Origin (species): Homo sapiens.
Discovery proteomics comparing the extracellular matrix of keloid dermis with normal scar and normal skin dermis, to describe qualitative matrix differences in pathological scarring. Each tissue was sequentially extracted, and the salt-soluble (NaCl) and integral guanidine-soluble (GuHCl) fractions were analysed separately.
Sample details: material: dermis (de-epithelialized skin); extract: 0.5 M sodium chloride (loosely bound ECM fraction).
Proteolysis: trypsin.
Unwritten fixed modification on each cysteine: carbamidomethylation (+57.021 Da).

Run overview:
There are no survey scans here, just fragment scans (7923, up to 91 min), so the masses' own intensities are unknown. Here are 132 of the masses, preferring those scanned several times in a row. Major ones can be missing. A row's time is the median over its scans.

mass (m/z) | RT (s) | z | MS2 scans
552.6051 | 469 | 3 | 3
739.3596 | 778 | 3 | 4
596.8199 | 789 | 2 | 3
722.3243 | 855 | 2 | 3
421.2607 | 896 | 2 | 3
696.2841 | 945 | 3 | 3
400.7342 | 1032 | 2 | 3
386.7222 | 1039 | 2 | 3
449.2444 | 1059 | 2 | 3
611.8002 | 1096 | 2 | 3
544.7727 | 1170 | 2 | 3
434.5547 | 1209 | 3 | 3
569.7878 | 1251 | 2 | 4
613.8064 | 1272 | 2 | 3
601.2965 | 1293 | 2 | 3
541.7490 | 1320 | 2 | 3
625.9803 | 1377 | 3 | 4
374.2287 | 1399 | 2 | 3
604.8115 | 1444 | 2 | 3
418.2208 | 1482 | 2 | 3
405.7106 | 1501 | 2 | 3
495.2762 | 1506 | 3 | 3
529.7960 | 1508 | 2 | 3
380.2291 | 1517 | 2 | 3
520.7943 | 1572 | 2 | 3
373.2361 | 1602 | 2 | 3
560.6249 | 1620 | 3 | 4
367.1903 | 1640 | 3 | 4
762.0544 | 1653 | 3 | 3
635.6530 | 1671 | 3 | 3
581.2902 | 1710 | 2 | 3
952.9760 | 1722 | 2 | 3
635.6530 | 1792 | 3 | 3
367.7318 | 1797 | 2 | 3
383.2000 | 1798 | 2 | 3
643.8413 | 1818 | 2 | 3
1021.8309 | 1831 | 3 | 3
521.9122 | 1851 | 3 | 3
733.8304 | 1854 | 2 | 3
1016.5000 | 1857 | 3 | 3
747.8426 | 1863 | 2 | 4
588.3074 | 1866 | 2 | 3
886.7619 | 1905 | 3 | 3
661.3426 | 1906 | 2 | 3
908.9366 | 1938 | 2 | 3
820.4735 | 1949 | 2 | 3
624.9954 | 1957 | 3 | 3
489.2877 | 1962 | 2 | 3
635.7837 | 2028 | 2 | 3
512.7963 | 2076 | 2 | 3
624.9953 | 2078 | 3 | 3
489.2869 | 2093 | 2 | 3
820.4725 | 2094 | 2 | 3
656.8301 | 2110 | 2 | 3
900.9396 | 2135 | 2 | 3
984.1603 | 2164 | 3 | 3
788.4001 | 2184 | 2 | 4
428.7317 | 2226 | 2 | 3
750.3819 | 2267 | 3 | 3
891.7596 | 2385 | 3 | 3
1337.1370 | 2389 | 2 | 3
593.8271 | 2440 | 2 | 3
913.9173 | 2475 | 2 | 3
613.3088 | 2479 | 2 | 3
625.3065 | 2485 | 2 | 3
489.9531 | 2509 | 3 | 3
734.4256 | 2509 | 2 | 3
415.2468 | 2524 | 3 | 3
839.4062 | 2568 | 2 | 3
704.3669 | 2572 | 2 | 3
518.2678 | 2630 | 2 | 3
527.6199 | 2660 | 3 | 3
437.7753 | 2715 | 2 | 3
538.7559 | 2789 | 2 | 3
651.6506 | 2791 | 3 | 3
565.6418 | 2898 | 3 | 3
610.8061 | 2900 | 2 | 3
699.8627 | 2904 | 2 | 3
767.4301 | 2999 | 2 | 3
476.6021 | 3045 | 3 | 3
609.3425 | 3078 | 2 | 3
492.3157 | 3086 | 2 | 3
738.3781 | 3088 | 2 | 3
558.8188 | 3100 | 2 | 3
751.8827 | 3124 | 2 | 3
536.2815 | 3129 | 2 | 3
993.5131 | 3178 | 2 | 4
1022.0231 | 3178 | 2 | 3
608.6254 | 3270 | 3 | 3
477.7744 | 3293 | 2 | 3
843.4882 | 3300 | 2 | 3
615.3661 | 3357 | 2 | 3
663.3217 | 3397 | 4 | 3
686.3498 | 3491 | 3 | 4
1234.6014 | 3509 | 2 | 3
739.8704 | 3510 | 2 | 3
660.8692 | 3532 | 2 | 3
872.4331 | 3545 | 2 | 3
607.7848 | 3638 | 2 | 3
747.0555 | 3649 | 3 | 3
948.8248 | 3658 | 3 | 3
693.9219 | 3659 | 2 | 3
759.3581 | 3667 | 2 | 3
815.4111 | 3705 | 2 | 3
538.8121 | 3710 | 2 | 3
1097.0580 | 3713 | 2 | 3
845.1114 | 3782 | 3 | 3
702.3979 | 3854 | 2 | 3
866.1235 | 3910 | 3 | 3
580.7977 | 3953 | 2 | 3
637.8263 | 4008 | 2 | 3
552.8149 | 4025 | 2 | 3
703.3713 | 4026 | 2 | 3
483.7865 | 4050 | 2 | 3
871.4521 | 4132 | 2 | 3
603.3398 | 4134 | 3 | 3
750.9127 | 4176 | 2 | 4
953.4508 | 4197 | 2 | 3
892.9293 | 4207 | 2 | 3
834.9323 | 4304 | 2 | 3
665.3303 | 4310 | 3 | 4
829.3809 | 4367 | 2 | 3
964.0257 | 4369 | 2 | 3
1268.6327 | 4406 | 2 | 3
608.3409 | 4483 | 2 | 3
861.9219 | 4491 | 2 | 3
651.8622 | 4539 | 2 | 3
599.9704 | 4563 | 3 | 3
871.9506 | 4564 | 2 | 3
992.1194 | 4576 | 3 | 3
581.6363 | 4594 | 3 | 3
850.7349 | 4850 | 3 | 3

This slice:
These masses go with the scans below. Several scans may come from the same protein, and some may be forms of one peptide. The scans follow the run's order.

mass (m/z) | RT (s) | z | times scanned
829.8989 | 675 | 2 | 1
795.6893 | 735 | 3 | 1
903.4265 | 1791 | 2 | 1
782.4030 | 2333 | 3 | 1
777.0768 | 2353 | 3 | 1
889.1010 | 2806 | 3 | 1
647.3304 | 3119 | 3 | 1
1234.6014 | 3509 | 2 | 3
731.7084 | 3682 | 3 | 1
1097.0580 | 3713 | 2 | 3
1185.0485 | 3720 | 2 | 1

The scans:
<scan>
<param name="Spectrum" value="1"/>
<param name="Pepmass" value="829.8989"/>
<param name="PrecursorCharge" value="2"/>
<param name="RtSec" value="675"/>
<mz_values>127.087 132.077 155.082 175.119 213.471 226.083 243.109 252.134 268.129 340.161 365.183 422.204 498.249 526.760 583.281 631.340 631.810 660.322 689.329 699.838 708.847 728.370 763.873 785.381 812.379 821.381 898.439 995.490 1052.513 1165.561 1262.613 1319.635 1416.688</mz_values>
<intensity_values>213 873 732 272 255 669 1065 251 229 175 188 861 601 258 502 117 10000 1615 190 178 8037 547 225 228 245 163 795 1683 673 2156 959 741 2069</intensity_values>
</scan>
Matched peaks: 631.81 -> y14^2 | 708.85 -> y16^2 | 1165.56 -> y13 | 1416.69 -> y16 | 995.49 -> y11 | 660.32 -> y15^2 | 243.11 -> b2 | 1262.61 -> y14 | 422.20 -> internal-PGPP(ox)G | 898.44 -> y10 | 1319.64 -> y15 | 155.08 -> internal-PG | 1052.51 -> y12 | 226.08 -> b2-NH3 | 498.25 -> y11^2 | 728.37 -> y8 | 583.28 -> y13^2 | 175.12 -> y1 | 526.76 -> y12^2 | 252.13 -> internal-PGP | 268.13 -> internal-GPP(ox) | 763.87 -> y17-H2O^2 | 127.09 -> internal-PG-CO | 365.18 -> internal-PGPP(ox) | 699.84 -> y16-H2O^2 | 340.16 -> b3 | 821.38 -> precursor-NH3^2
Candidate: NQPGPP(ox)GPP(ox)GPP(ox)GSAGAR
Confidence in the match: 0.70

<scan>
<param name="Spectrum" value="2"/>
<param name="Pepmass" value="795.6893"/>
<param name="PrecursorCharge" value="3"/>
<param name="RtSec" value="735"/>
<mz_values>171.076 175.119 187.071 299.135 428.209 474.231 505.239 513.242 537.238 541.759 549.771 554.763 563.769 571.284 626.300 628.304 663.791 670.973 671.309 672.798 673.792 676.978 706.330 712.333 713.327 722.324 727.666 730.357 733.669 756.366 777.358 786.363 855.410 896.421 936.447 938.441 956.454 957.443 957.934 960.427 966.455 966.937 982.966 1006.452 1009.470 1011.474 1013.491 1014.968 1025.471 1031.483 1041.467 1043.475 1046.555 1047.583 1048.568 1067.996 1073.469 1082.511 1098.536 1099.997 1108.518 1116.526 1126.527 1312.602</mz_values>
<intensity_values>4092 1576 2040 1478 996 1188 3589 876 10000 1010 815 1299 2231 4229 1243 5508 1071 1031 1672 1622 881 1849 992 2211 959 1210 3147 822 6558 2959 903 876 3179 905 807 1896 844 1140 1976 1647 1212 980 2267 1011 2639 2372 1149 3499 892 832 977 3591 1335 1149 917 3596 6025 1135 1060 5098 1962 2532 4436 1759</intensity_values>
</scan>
Matched peaks: 537.24 -> y10^2 | 733.67 -> y22^3 | 1073.47 -> y10 | 628.30 -> y6 | 1100.00 -> y22^2 | 571.28 -> y5 | 171.08 -> internal-P(ox)G | 1068.00 -> y22-CH4SO^2 | 1043.48 -> y21^2 | 505.24 -> y10-CH4SO^2 | 1014.97 -> y20^2 | 756.37 -> y7 | 1009.47 -> y10-CH4SO | 1011.47 -> y21-CH4SO^2 | 982.97 -> y20-CH4SO^2 | 187.07 -> b2 | 957.93 -> y19-NH3^2 | 1312.60 -> b14 | 960.43 -> y9 | 672.80 -> y13^2 | 175.12 -> y1 | 474.23 -> y4 | 957.44 -> y19-H2O^2 | 663.79 -> y13-H2O^2 | 1006.45 -> y20-NH3^2 | 706.33 -> b8-H2O | 1041.47 -> b11 | 713.33 -> b15^2 | 896.42 -> y9-CH4SO
Candidate: GEP(ox)GPGGRP(ox)GFP(ox)GTP(ox)GM(ox)QGPP(ox)GER
Confidence in the match: 0.65
Alternative assignments: GEP(ox)GP(ox)GGRPGFP(ox)GTP(ox)GM(ox)QGPP(ox)GER 0.05
These differ only in where the modification sits.

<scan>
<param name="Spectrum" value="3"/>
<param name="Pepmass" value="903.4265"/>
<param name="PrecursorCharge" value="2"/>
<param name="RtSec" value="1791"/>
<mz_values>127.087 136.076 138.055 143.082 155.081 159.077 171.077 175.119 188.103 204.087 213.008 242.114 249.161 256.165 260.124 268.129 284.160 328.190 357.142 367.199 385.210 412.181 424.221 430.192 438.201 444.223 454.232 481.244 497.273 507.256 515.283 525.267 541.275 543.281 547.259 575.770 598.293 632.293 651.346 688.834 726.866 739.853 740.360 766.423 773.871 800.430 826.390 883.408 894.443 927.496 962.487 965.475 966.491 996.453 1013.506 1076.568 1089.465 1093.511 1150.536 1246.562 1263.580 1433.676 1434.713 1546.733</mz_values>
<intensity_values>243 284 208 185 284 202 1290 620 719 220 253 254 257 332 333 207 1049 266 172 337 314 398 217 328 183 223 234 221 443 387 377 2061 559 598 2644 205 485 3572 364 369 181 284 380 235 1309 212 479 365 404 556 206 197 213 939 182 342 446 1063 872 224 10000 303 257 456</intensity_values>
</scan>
Matched peaks: 1263.58 -> y13 | 632.29 -> y13^2 | 547.26 -> y11^2 | 525.27 -> b6-H2O | 773.87 -> y16^2 | 171.08 -> internal-P(ox)G | 1093.51 -> y11 | 284.16 -> internal-P(ox)GL | 996.45 -> y10 | 1150.54 -> y12 | 175.12 -> y1 | 543.28 -> b6 | 541.28 -> y5 | 598.29 -> y6 | 826.39 -> y8 | 1546.73 -> y16 | 412.18 -> b5-H2O | 515.28 -> a6 | 688.83 -> y14^2 | 883.41 -> y9 | 260.12 -> b3 | 430.19 -> b5 | 385.21 -> internal-TP(ox)GL | 1433.68 -> y15 | 155.08 -> internal-GP | 242.11 -> b3-H2O | 127.09 -> internal-GP-CO | 454.23 -> internal-P(ox)GLP(ox)G | 1246.56 -> y13-NH3 | 444.22 -> y4 | 268.13 -> internal-P(ox)GP | 575.77 -> y12^2 | 159.08 -> b2 | 143.08 -> internal-P(ox)G-CO | 438.20 -> internal-P(ox)GPP(ox)G
Candidate: TGTP(ox)GLP(ox)GPP(ox)GPMGPPGDR
Confidence in the match: 0.75

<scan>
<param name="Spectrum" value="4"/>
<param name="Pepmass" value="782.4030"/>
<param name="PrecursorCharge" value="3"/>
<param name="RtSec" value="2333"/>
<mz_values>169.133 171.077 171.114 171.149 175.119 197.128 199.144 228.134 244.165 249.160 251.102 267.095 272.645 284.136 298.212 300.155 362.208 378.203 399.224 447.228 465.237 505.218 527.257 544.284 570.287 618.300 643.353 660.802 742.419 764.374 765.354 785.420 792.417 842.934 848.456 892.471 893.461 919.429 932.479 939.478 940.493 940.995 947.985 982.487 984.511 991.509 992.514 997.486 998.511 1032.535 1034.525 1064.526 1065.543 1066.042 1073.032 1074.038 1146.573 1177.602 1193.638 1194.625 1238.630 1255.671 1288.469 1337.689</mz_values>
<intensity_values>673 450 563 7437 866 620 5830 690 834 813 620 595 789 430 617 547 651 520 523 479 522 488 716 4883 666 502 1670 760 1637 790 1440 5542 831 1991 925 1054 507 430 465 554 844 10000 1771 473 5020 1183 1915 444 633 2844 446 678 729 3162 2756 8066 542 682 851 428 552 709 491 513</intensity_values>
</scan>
Matched peaks: no ion series assigned
Candidate: no reliable match

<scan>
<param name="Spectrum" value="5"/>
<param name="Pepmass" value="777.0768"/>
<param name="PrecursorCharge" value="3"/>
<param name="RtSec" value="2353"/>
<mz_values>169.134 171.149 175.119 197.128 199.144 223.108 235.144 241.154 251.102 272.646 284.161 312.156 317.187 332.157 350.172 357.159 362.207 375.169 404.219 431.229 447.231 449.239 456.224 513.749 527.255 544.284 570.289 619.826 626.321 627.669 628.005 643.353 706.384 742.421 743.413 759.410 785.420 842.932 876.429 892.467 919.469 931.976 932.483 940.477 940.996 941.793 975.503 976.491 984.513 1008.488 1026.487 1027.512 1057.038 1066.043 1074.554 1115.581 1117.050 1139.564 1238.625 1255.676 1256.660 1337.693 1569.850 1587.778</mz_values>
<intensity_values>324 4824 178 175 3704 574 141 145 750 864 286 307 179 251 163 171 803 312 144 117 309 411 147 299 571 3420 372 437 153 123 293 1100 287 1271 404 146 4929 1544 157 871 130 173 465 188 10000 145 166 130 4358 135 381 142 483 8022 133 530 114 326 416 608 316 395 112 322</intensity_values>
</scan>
Matched peaks: 941.00 -> y18^2 | 1066.04 -> y20^2 | 785.42 -> y15^2 | 171.15 -> a2 | 984.51 -> y19^2 | 199.14 -> b2 | 544.28 -> y5 | 842.93 -> y16^2 | 742.42 -> y7 | 643.35 -> y6 | 892.47 -> y17^2 | 272.65 -> y5^2 | 362.21 -> b3 | 251.10 -> internal-YS | 1255.68 -> y12 | 223.11 -> internal-YS-CO | 527.26 -> y5-NH3 | 1115.58 -> y21^2 | 1057.04 -> y20-H2O^2 | 932.48 -> y18-NH3^2 | 619.83 -> y12-NH3^2 | 1238.63 -> y12-NH3 | 449.24 -> b4 | 169.13 -> internal-PV-CO | 447.23 -> y4 | 312.16 -> internal-PVD | 706.38 -> y13^2 | 284.16 -> internal-SPV | 175.12 -> y1 | 197.13 -> internal-PV | 975.50 -> y19-H2O^2 | 350.17 -> internal-VYS | 626.32 -> y6-NH3 | 1074.55 -> b10 | 431.23 -> b4-H2O
Candidate: VVYSPVDGTRPSESIVVPGNTR
Confidence in the match: 0.99

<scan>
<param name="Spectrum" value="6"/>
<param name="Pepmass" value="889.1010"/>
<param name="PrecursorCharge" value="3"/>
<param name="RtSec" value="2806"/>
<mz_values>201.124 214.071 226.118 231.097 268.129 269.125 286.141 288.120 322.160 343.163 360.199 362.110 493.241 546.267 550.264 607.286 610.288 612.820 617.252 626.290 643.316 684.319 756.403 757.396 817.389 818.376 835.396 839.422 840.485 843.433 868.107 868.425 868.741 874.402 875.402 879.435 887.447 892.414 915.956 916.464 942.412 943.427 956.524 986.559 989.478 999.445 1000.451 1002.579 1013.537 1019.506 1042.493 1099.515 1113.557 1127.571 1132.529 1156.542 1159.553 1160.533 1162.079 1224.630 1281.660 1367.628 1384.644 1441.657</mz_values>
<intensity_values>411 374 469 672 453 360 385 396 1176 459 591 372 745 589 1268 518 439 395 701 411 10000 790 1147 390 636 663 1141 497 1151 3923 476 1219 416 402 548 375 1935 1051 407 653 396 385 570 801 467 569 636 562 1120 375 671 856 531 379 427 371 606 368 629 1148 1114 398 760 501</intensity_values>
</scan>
Matched peaks: 643.32 -> y6 | 843.43 -> y8 | 887.45 -> y18^2 | 550.26 -> internal-PP(ox)GPQG | 322.16 -> y6^2 | 1224.63 -> y12 | 756.40 -> y7 | 835.40 -> b9 | 1013.54 -> y10 | 1281.66 -> y13 | 892.41 -> b10 | 1384.64 -> b15 | 493.24 -> internal-PP(ox)GPQ | 818.38 -> b9-NH3 | 916.46 -> y19^2+i | 817.39 -> b9-H2O | 1162.08 -> y24^2 | 1159.55 -> b13 | 360.20 -> y3 | 546.27 -> y5 | 956.52 -> y9 | 875.40 -> b10-NH3 | 1113.56 -> y23^2 | 1441.66 -> b16 | 226.12 -> internal-PQ | 989.48 -> b11 | 343.16 -> b4 | 268.13 -> b3-H2O | 610.29 -> b7 | 626.29 -> y6-NH3 | 201.12 -> internal-LS | 915.96 -> y19^2 | 874.40 -> b10-H2O | 1367.63 -> b15-NH3 | 612.82 -> y12^2 | 286.14 -> b3 | 1127.57 -> y11 | 1019.51 -> y21-H2O^2 | 269.13 -> internal-GPN
Candidate: GDIGPP(ox)GPQGPP(ox)GPQGPNGLSIPGEQGR
Confidence in the match: 0.65

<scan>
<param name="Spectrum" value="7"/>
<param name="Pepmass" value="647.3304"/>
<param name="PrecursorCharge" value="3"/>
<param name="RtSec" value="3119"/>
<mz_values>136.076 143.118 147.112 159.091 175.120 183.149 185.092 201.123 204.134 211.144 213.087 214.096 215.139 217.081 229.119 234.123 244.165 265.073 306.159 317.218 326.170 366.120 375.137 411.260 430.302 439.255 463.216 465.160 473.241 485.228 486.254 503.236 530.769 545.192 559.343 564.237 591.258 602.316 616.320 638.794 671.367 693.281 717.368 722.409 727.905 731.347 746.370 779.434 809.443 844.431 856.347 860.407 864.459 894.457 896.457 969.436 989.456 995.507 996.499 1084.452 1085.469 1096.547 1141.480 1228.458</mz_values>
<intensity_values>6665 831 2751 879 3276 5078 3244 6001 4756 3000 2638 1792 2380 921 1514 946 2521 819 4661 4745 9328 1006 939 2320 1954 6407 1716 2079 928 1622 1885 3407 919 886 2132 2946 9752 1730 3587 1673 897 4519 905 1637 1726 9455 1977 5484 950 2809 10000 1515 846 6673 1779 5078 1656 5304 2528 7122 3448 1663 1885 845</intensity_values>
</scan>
Matched peaks: 894.46 -> y8 | 136.08 -> imm Y | 201.12 -> a2 | 779.43 -> y7 | 995.51 -> y9 | 204.13 -> y2 | 317.22 -> y3 | 147.11 -> y1 | 559.34 -> y5 | 465.16 -> internal-DGYE | 430.30 -> y4 | 486.25 -> b4 | 463.22 -> internal-GYEI | 1096.55 -> y10 | 722.41 -> y6 | 229.12 -> b2
Candidate: DIKEAGN(deam)ITTDGYEILGK at M+2
Confidence in the match: 0.85

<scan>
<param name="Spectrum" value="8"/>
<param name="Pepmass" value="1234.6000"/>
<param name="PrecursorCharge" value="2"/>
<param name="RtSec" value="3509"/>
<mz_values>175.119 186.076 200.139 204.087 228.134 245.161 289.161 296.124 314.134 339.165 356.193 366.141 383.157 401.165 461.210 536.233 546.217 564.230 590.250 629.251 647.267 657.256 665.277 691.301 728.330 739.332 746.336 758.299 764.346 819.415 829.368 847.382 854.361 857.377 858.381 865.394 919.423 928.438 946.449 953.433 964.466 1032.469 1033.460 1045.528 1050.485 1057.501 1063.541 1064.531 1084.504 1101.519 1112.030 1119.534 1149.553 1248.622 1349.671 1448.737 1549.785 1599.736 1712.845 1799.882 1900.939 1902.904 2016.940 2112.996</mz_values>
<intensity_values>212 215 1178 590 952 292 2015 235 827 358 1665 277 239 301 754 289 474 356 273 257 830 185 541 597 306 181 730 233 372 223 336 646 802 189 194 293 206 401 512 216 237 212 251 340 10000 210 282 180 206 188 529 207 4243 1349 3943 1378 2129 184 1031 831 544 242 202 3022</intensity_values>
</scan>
Matched peaks: 1050.49 -> y10 | 1149.55 -> y11 | 1349.67 -> y13 | 2113.00 -> y20 | 1549.79 -> y15 | 289.16 -> y3 | 356.19 -> b3 | 1448.74 -> y14 | 1248.62 -> y12 | 200.14 -> a2 | 1712.85 -> y16 | 228.13 -> b2 | 1799.88 -> y17 | 314.13 -> internal-PDT | 854.36 -> y8 | 461.21 -> y5 | 691.30 -> y7 | 1900.94 -> y18 | 665.28 -> internal-PDTSYT | 1112.03 -> y21-H2O^2 | 339.17 -> b3-NH3 | 564.23 -> internal-PDTSY | 401.17 -> internal-PDTS | 590.25 -> y6 | 1033.46 -> y10-NH3 | 296.12 -> internal-PDT-H2O | 953.43 -> y9 | 175.12 -> y1 | 1032.47 -> y10-H2O | 1119.53 -> b10 | 919.42 -> b8 | 1101.52 -> b10-H2O | 739.33 -> b7-NH3
Candidate: NLQPDTSYTVTVVPVYTEGDGGR
Confidence in the match: 0.99

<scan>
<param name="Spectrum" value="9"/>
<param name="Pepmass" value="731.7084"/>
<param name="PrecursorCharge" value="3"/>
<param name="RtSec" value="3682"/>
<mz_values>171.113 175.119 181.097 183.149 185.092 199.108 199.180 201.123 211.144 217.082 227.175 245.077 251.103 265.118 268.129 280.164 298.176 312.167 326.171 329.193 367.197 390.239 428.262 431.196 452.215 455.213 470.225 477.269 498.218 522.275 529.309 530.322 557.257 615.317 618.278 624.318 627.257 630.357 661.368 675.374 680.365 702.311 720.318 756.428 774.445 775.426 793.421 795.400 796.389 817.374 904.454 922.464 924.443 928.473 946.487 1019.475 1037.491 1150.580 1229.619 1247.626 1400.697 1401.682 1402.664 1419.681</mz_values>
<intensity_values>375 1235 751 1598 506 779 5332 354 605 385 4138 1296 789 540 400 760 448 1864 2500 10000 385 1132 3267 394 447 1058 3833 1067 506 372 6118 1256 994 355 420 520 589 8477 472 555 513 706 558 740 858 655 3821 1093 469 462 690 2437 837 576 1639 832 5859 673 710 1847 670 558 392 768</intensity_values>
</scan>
Matched peaks: 329.19 -> y3 | 630.36 -> y6 | 529.31 -> y5 | 1037.49 -> y9 | 199.18 -> a2 | 227.18 -> b2 | 470.23 -> internal-PTVGD | 793.42 -> y7 | 428.26 -> y4 | 326.17 -> internal-DPI | 922.46 -> y8 | 312.17 -> y3-NH3 | 1247.63 -> y11 | 946.49 -> b9 | 183.15 -> internal-PI-CO | 245.08 -> internal-DE | 175.12 -> y1 | 390.24 -> b3 | 477.27 -> b4 | 455.21 -> internal-PIDE | 774.45 -> b7 | 1019.48 -> y9-H2O | 251.10 -> internal-YS | 199.11 -> internal-PT | 1419.68 -> y13 | 280.16 -> internal-PTV-H2O | 181.10 -> internal-PT-H2O | 756.43 -> b7-H2O | 1229.62 -> y11-H2O | 904.45 -> y8-H2O | 1150.58 -> y10 | 1400.70 -> b13 | 211.14 -> internal-PI | 928.47 -> b9-H2O | 675.37 -> b6 | 265.12 -> internal-YT | 624.32 -> y11^2 | 185.09 -> internal-SP | 298.18 -> internal-PTV | 618.28 -> internal-PIDEY | 217.08 -> internal-DE-CO | 171.11 -> internal-PT-CO | 615.32 -> y11-H2O^2 | 201.12 -> internal-TV
Candidate: IIYSPTVGDPIDEYTTVPGR
Confidence in the match: 0.99

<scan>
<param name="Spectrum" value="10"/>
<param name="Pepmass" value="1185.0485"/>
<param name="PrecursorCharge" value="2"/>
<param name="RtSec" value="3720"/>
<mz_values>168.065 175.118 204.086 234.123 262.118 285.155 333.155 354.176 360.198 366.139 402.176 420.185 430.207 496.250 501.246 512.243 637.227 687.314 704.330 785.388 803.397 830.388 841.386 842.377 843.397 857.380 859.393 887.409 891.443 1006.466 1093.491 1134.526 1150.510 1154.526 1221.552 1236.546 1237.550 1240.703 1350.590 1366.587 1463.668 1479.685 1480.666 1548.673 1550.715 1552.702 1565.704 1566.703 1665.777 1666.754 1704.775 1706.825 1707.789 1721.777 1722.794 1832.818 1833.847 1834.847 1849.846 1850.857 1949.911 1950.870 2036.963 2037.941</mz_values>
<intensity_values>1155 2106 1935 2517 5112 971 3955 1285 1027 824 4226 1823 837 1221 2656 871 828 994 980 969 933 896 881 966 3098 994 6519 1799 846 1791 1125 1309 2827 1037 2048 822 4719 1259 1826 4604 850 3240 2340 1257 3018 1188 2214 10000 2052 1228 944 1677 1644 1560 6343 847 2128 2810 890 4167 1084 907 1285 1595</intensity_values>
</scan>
Matched peaks: 1566.70 -> y14 | 859.39 -> y7 | 1722.79 -> y16 | 262.12 -> b2 | 1237.55 -> y11 | 1366.59 -> y12 | 402.18 -> b4-H2O | 1850.86 -> y17 | 333.16 -> b3 | 1479.69 -> y13 | 1150.51 -> y10 | 1834.85 -> y17-NH3+i | 501.25 -> b5-H2O | 234.12 -> a2 | 1833.85 -> y17-NH3 | 175.12 -> y1 | 1665.78 -> y15 | 420.19 -> b4 | 1006.47 -> y8 | 2036.96 -> y19 | 1548.67 -> y14-H2O | 496.25 -> y4 | 1093.49 -> y9 | 1949.91 -> y18 | 687.31 -> b7-NH3 | 704.33 -> b7 | 285.16 -> internal-VQG | 785.39 -> b8-H2O | 842.38 -> y7-NH3 | 1704.78 -> y16-H2O | 803.40 -> b8 | 841.39 -> y7-H2O | 1832.82 -> y17-H2O
Candidate: NFASVQGVSLESGSFP(ox)SYSAYR
Confidence in the match: 0.60

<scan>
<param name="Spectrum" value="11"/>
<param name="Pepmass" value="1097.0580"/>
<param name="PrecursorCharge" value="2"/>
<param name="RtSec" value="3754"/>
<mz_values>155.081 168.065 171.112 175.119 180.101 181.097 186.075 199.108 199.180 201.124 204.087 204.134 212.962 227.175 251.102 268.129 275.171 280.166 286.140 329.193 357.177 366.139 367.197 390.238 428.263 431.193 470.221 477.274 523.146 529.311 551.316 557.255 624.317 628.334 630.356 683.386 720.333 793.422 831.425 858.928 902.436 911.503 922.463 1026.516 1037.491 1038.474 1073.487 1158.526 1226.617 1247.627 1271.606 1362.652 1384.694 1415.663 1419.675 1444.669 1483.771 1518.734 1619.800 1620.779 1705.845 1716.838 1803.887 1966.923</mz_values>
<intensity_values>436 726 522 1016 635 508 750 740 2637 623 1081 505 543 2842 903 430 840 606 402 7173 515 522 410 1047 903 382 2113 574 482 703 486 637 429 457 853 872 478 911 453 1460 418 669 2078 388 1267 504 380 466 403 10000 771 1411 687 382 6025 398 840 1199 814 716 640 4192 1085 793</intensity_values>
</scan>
Same neutral mass as scan 9, in a different charge state. Recurring here: that scan's y5, y6, y7, y8, y9, y11, y11^2 and y13.
Matched peaks: 1247.63 -> y11 | 329.19 -> y3 | 1419.68 -> y13 | 1716.84 -> y16 | 227.18 -> b2 | 199.18 -> a2 | 470.22 -> internal-PTVGD | 922.46 -> y8 | 858.93 -> y16^2 | 1362.65 -> y12 | 1037.49 -> y9 | 1518.73 -> y14 | 1803.89 -> y17 | 390.24 -> b3 | 175.12 -> y1 | 793.42 -> y7 | 251.10 -> internal-YS | 428.26 -> y4 | 630.36 -> y6 | 1619.80 -> y15 | 1966.92 -> y18 | 199.11 -> internal-PT | 529.31 -> y5 | 201.12 -> internal-TV | 477.27 -> b4 | 171.11 -> internal-PT-CO | 181.10 -> internal-PT-H2O | 155.08 -> internal-PG | 268.13 -> internal-SPT-H2O | 624.32 -> y11^2 | 902.44 -> y17^2 | 286.14 -> internal-SPT
Candidate: IIYSPTVGDPIDEYTTVPGR
Confidence in the match: 0.99

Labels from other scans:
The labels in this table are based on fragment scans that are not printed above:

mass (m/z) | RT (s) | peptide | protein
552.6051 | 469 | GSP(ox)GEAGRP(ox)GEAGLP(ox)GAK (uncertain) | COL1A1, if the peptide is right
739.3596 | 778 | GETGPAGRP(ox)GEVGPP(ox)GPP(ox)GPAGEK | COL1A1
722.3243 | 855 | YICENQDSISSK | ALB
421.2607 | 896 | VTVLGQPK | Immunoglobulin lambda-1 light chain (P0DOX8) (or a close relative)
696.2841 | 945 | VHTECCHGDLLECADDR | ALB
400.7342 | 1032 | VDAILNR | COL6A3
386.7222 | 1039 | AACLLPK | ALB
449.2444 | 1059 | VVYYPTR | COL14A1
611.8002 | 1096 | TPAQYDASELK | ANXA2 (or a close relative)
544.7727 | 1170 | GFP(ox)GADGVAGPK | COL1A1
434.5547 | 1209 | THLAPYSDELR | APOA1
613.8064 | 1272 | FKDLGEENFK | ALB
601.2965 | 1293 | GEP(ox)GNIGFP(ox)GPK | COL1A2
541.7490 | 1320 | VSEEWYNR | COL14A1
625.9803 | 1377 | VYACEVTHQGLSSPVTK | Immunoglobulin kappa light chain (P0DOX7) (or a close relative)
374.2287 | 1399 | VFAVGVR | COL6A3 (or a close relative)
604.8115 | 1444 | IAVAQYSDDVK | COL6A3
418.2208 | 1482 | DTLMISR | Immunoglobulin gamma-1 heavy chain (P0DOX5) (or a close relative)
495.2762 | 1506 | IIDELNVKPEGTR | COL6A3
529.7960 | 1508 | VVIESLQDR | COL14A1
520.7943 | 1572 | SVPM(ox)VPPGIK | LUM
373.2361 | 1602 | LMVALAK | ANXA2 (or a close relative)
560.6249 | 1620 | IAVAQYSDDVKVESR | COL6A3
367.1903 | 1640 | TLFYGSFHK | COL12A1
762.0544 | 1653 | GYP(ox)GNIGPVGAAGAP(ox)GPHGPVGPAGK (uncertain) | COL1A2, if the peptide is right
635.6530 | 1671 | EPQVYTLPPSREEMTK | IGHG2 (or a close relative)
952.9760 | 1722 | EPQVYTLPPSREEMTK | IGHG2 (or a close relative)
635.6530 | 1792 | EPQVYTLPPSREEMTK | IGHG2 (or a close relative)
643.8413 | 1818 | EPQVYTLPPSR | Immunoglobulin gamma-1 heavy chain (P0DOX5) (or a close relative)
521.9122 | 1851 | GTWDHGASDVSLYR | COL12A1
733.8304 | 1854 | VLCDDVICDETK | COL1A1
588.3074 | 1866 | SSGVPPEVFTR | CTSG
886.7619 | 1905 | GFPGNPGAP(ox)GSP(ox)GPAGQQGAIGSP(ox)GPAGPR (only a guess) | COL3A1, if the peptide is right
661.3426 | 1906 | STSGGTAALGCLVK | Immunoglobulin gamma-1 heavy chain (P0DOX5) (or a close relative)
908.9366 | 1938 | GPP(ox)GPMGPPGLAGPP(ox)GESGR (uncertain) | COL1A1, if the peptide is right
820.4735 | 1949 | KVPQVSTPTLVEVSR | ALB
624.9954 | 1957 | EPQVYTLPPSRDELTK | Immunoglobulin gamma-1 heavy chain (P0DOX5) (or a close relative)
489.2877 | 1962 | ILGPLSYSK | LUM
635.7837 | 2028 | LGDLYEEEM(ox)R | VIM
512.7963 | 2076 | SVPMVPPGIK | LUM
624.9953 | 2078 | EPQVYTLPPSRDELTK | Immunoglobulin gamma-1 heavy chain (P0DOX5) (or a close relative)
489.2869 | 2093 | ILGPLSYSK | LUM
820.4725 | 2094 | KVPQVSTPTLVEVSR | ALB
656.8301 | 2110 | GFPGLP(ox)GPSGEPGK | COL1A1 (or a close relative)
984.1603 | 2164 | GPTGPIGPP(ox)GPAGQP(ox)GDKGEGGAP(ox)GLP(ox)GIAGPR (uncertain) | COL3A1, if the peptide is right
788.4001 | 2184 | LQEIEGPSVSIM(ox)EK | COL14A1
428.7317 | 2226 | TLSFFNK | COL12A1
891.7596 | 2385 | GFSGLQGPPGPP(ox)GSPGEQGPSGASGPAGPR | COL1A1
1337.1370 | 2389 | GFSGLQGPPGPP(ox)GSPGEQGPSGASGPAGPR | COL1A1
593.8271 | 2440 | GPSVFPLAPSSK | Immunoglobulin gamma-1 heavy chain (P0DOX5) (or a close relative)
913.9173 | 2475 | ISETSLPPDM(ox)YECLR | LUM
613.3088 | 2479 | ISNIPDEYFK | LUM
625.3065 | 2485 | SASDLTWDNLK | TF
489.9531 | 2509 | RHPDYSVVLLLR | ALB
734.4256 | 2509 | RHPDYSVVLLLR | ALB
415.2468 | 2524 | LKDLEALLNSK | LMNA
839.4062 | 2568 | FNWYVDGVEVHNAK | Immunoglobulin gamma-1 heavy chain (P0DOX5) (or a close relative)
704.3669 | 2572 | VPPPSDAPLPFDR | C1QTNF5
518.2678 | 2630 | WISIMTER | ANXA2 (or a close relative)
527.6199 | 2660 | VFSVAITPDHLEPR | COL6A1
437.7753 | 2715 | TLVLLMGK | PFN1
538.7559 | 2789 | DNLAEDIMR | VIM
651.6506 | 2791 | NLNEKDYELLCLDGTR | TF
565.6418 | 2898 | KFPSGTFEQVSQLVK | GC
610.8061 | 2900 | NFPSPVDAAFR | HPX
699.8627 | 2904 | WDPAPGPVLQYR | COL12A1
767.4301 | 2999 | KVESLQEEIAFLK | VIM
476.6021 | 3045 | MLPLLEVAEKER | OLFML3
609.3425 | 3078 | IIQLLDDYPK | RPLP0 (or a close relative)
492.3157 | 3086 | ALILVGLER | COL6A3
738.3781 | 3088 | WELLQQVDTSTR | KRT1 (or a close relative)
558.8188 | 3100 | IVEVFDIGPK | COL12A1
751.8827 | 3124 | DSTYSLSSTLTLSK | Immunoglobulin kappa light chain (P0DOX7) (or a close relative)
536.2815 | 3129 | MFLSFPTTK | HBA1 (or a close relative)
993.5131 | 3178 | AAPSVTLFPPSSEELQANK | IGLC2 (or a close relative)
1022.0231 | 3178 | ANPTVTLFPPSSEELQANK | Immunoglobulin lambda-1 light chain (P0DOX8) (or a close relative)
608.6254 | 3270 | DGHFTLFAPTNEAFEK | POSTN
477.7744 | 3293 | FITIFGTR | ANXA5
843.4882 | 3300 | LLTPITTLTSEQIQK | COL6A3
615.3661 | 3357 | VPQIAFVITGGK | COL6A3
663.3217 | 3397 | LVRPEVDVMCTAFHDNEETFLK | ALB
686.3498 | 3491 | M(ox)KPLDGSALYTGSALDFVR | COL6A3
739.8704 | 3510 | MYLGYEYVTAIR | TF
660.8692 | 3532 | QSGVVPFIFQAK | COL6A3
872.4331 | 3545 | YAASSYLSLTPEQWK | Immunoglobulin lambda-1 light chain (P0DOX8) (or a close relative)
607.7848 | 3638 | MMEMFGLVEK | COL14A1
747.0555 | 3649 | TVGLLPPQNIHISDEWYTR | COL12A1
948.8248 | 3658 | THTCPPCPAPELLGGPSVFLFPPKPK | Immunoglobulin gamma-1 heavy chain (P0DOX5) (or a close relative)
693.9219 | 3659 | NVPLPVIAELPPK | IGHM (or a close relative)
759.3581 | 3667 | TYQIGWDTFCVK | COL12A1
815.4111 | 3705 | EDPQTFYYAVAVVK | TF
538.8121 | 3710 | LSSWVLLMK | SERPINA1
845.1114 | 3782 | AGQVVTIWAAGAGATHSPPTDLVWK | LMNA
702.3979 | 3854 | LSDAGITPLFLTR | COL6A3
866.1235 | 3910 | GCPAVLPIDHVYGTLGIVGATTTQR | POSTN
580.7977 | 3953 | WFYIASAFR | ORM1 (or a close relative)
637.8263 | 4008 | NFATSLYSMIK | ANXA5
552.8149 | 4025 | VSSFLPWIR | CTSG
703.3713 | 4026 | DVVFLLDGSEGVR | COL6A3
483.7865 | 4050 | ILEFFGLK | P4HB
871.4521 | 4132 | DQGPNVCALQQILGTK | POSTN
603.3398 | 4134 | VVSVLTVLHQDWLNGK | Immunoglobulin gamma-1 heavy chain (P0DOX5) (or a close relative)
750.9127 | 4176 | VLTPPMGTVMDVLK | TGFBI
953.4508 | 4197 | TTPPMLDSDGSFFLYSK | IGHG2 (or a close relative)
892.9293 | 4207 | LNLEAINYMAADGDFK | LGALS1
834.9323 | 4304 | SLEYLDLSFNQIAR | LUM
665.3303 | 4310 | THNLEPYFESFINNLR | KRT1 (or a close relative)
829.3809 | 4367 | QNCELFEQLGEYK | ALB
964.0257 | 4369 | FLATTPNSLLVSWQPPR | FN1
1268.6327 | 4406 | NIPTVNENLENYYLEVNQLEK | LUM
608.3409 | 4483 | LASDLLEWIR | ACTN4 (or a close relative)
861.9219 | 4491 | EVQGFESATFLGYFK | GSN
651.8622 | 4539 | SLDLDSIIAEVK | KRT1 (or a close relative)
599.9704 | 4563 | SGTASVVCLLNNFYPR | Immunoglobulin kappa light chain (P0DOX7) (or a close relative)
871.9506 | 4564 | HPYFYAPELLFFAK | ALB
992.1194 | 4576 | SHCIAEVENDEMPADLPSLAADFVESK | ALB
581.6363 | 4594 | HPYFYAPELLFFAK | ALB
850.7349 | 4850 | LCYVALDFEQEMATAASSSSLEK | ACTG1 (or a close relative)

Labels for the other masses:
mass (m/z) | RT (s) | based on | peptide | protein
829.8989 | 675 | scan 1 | NQPGPP(ox)GPP(ox)GPP(ox)GSAGAR (uncertain) | COL12A1, if the peptide is right
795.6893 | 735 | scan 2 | GEP(ox)GPGGRP(ox)GFP(ox)GTP(ox)GM(ox)QGPP(ox)GER (uncertain) | COL12A1, if the peptide is right
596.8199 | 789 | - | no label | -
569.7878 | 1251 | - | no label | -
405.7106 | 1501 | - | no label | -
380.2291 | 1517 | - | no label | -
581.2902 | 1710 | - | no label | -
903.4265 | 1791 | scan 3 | TGTP(ox)GLP(ox)GPP(ox)GPMGPPGDR (uncertain) | COL12A1, if the peptide is right
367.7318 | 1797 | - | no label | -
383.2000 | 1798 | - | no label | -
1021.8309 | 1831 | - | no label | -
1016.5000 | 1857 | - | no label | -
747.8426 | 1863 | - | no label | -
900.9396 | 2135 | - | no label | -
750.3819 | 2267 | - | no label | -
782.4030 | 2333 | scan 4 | no label | -
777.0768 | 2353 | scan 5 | VVYSPVDGTRPSESIVVPGNTR | COL12A1
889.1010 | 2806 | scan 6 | GDIGPP(ox)GPQGPP(ox)GPQGPNGLSIPGEQGR (uncertain) | COL12A1, if the peptide is right
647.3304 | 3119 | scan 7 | DIKEAGN(deam)ITTDGYEILGK at M+2 | COL12A1
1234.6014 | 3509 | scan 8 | NLQPDTSYTVTVVPVYTEGDGGR | COL12A1
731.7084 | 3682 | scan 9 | IIYSPTVGDPIDEYTTVPGR | COL12A1
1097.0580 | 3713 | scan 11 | IIYSPTVGDPIDEYTTVPGR | COL12A1
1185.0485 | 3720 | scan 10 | NFASVQGVSLESGSFP(ox)SYSAYR (uncertain) | COL12A1, if the peptide is right

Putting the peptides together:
- Scans 5, 7, 8, 9 and 11: 4 peptides of Collagen alpha-1(XII) chain (COL12A1, Q99715). These scans cover residues 1902-1924, 1966-1987, 2057-2076 and 2673-2690 of its 3063 residues. Scans 1, 2, 3, 6 and 10 may belong here too.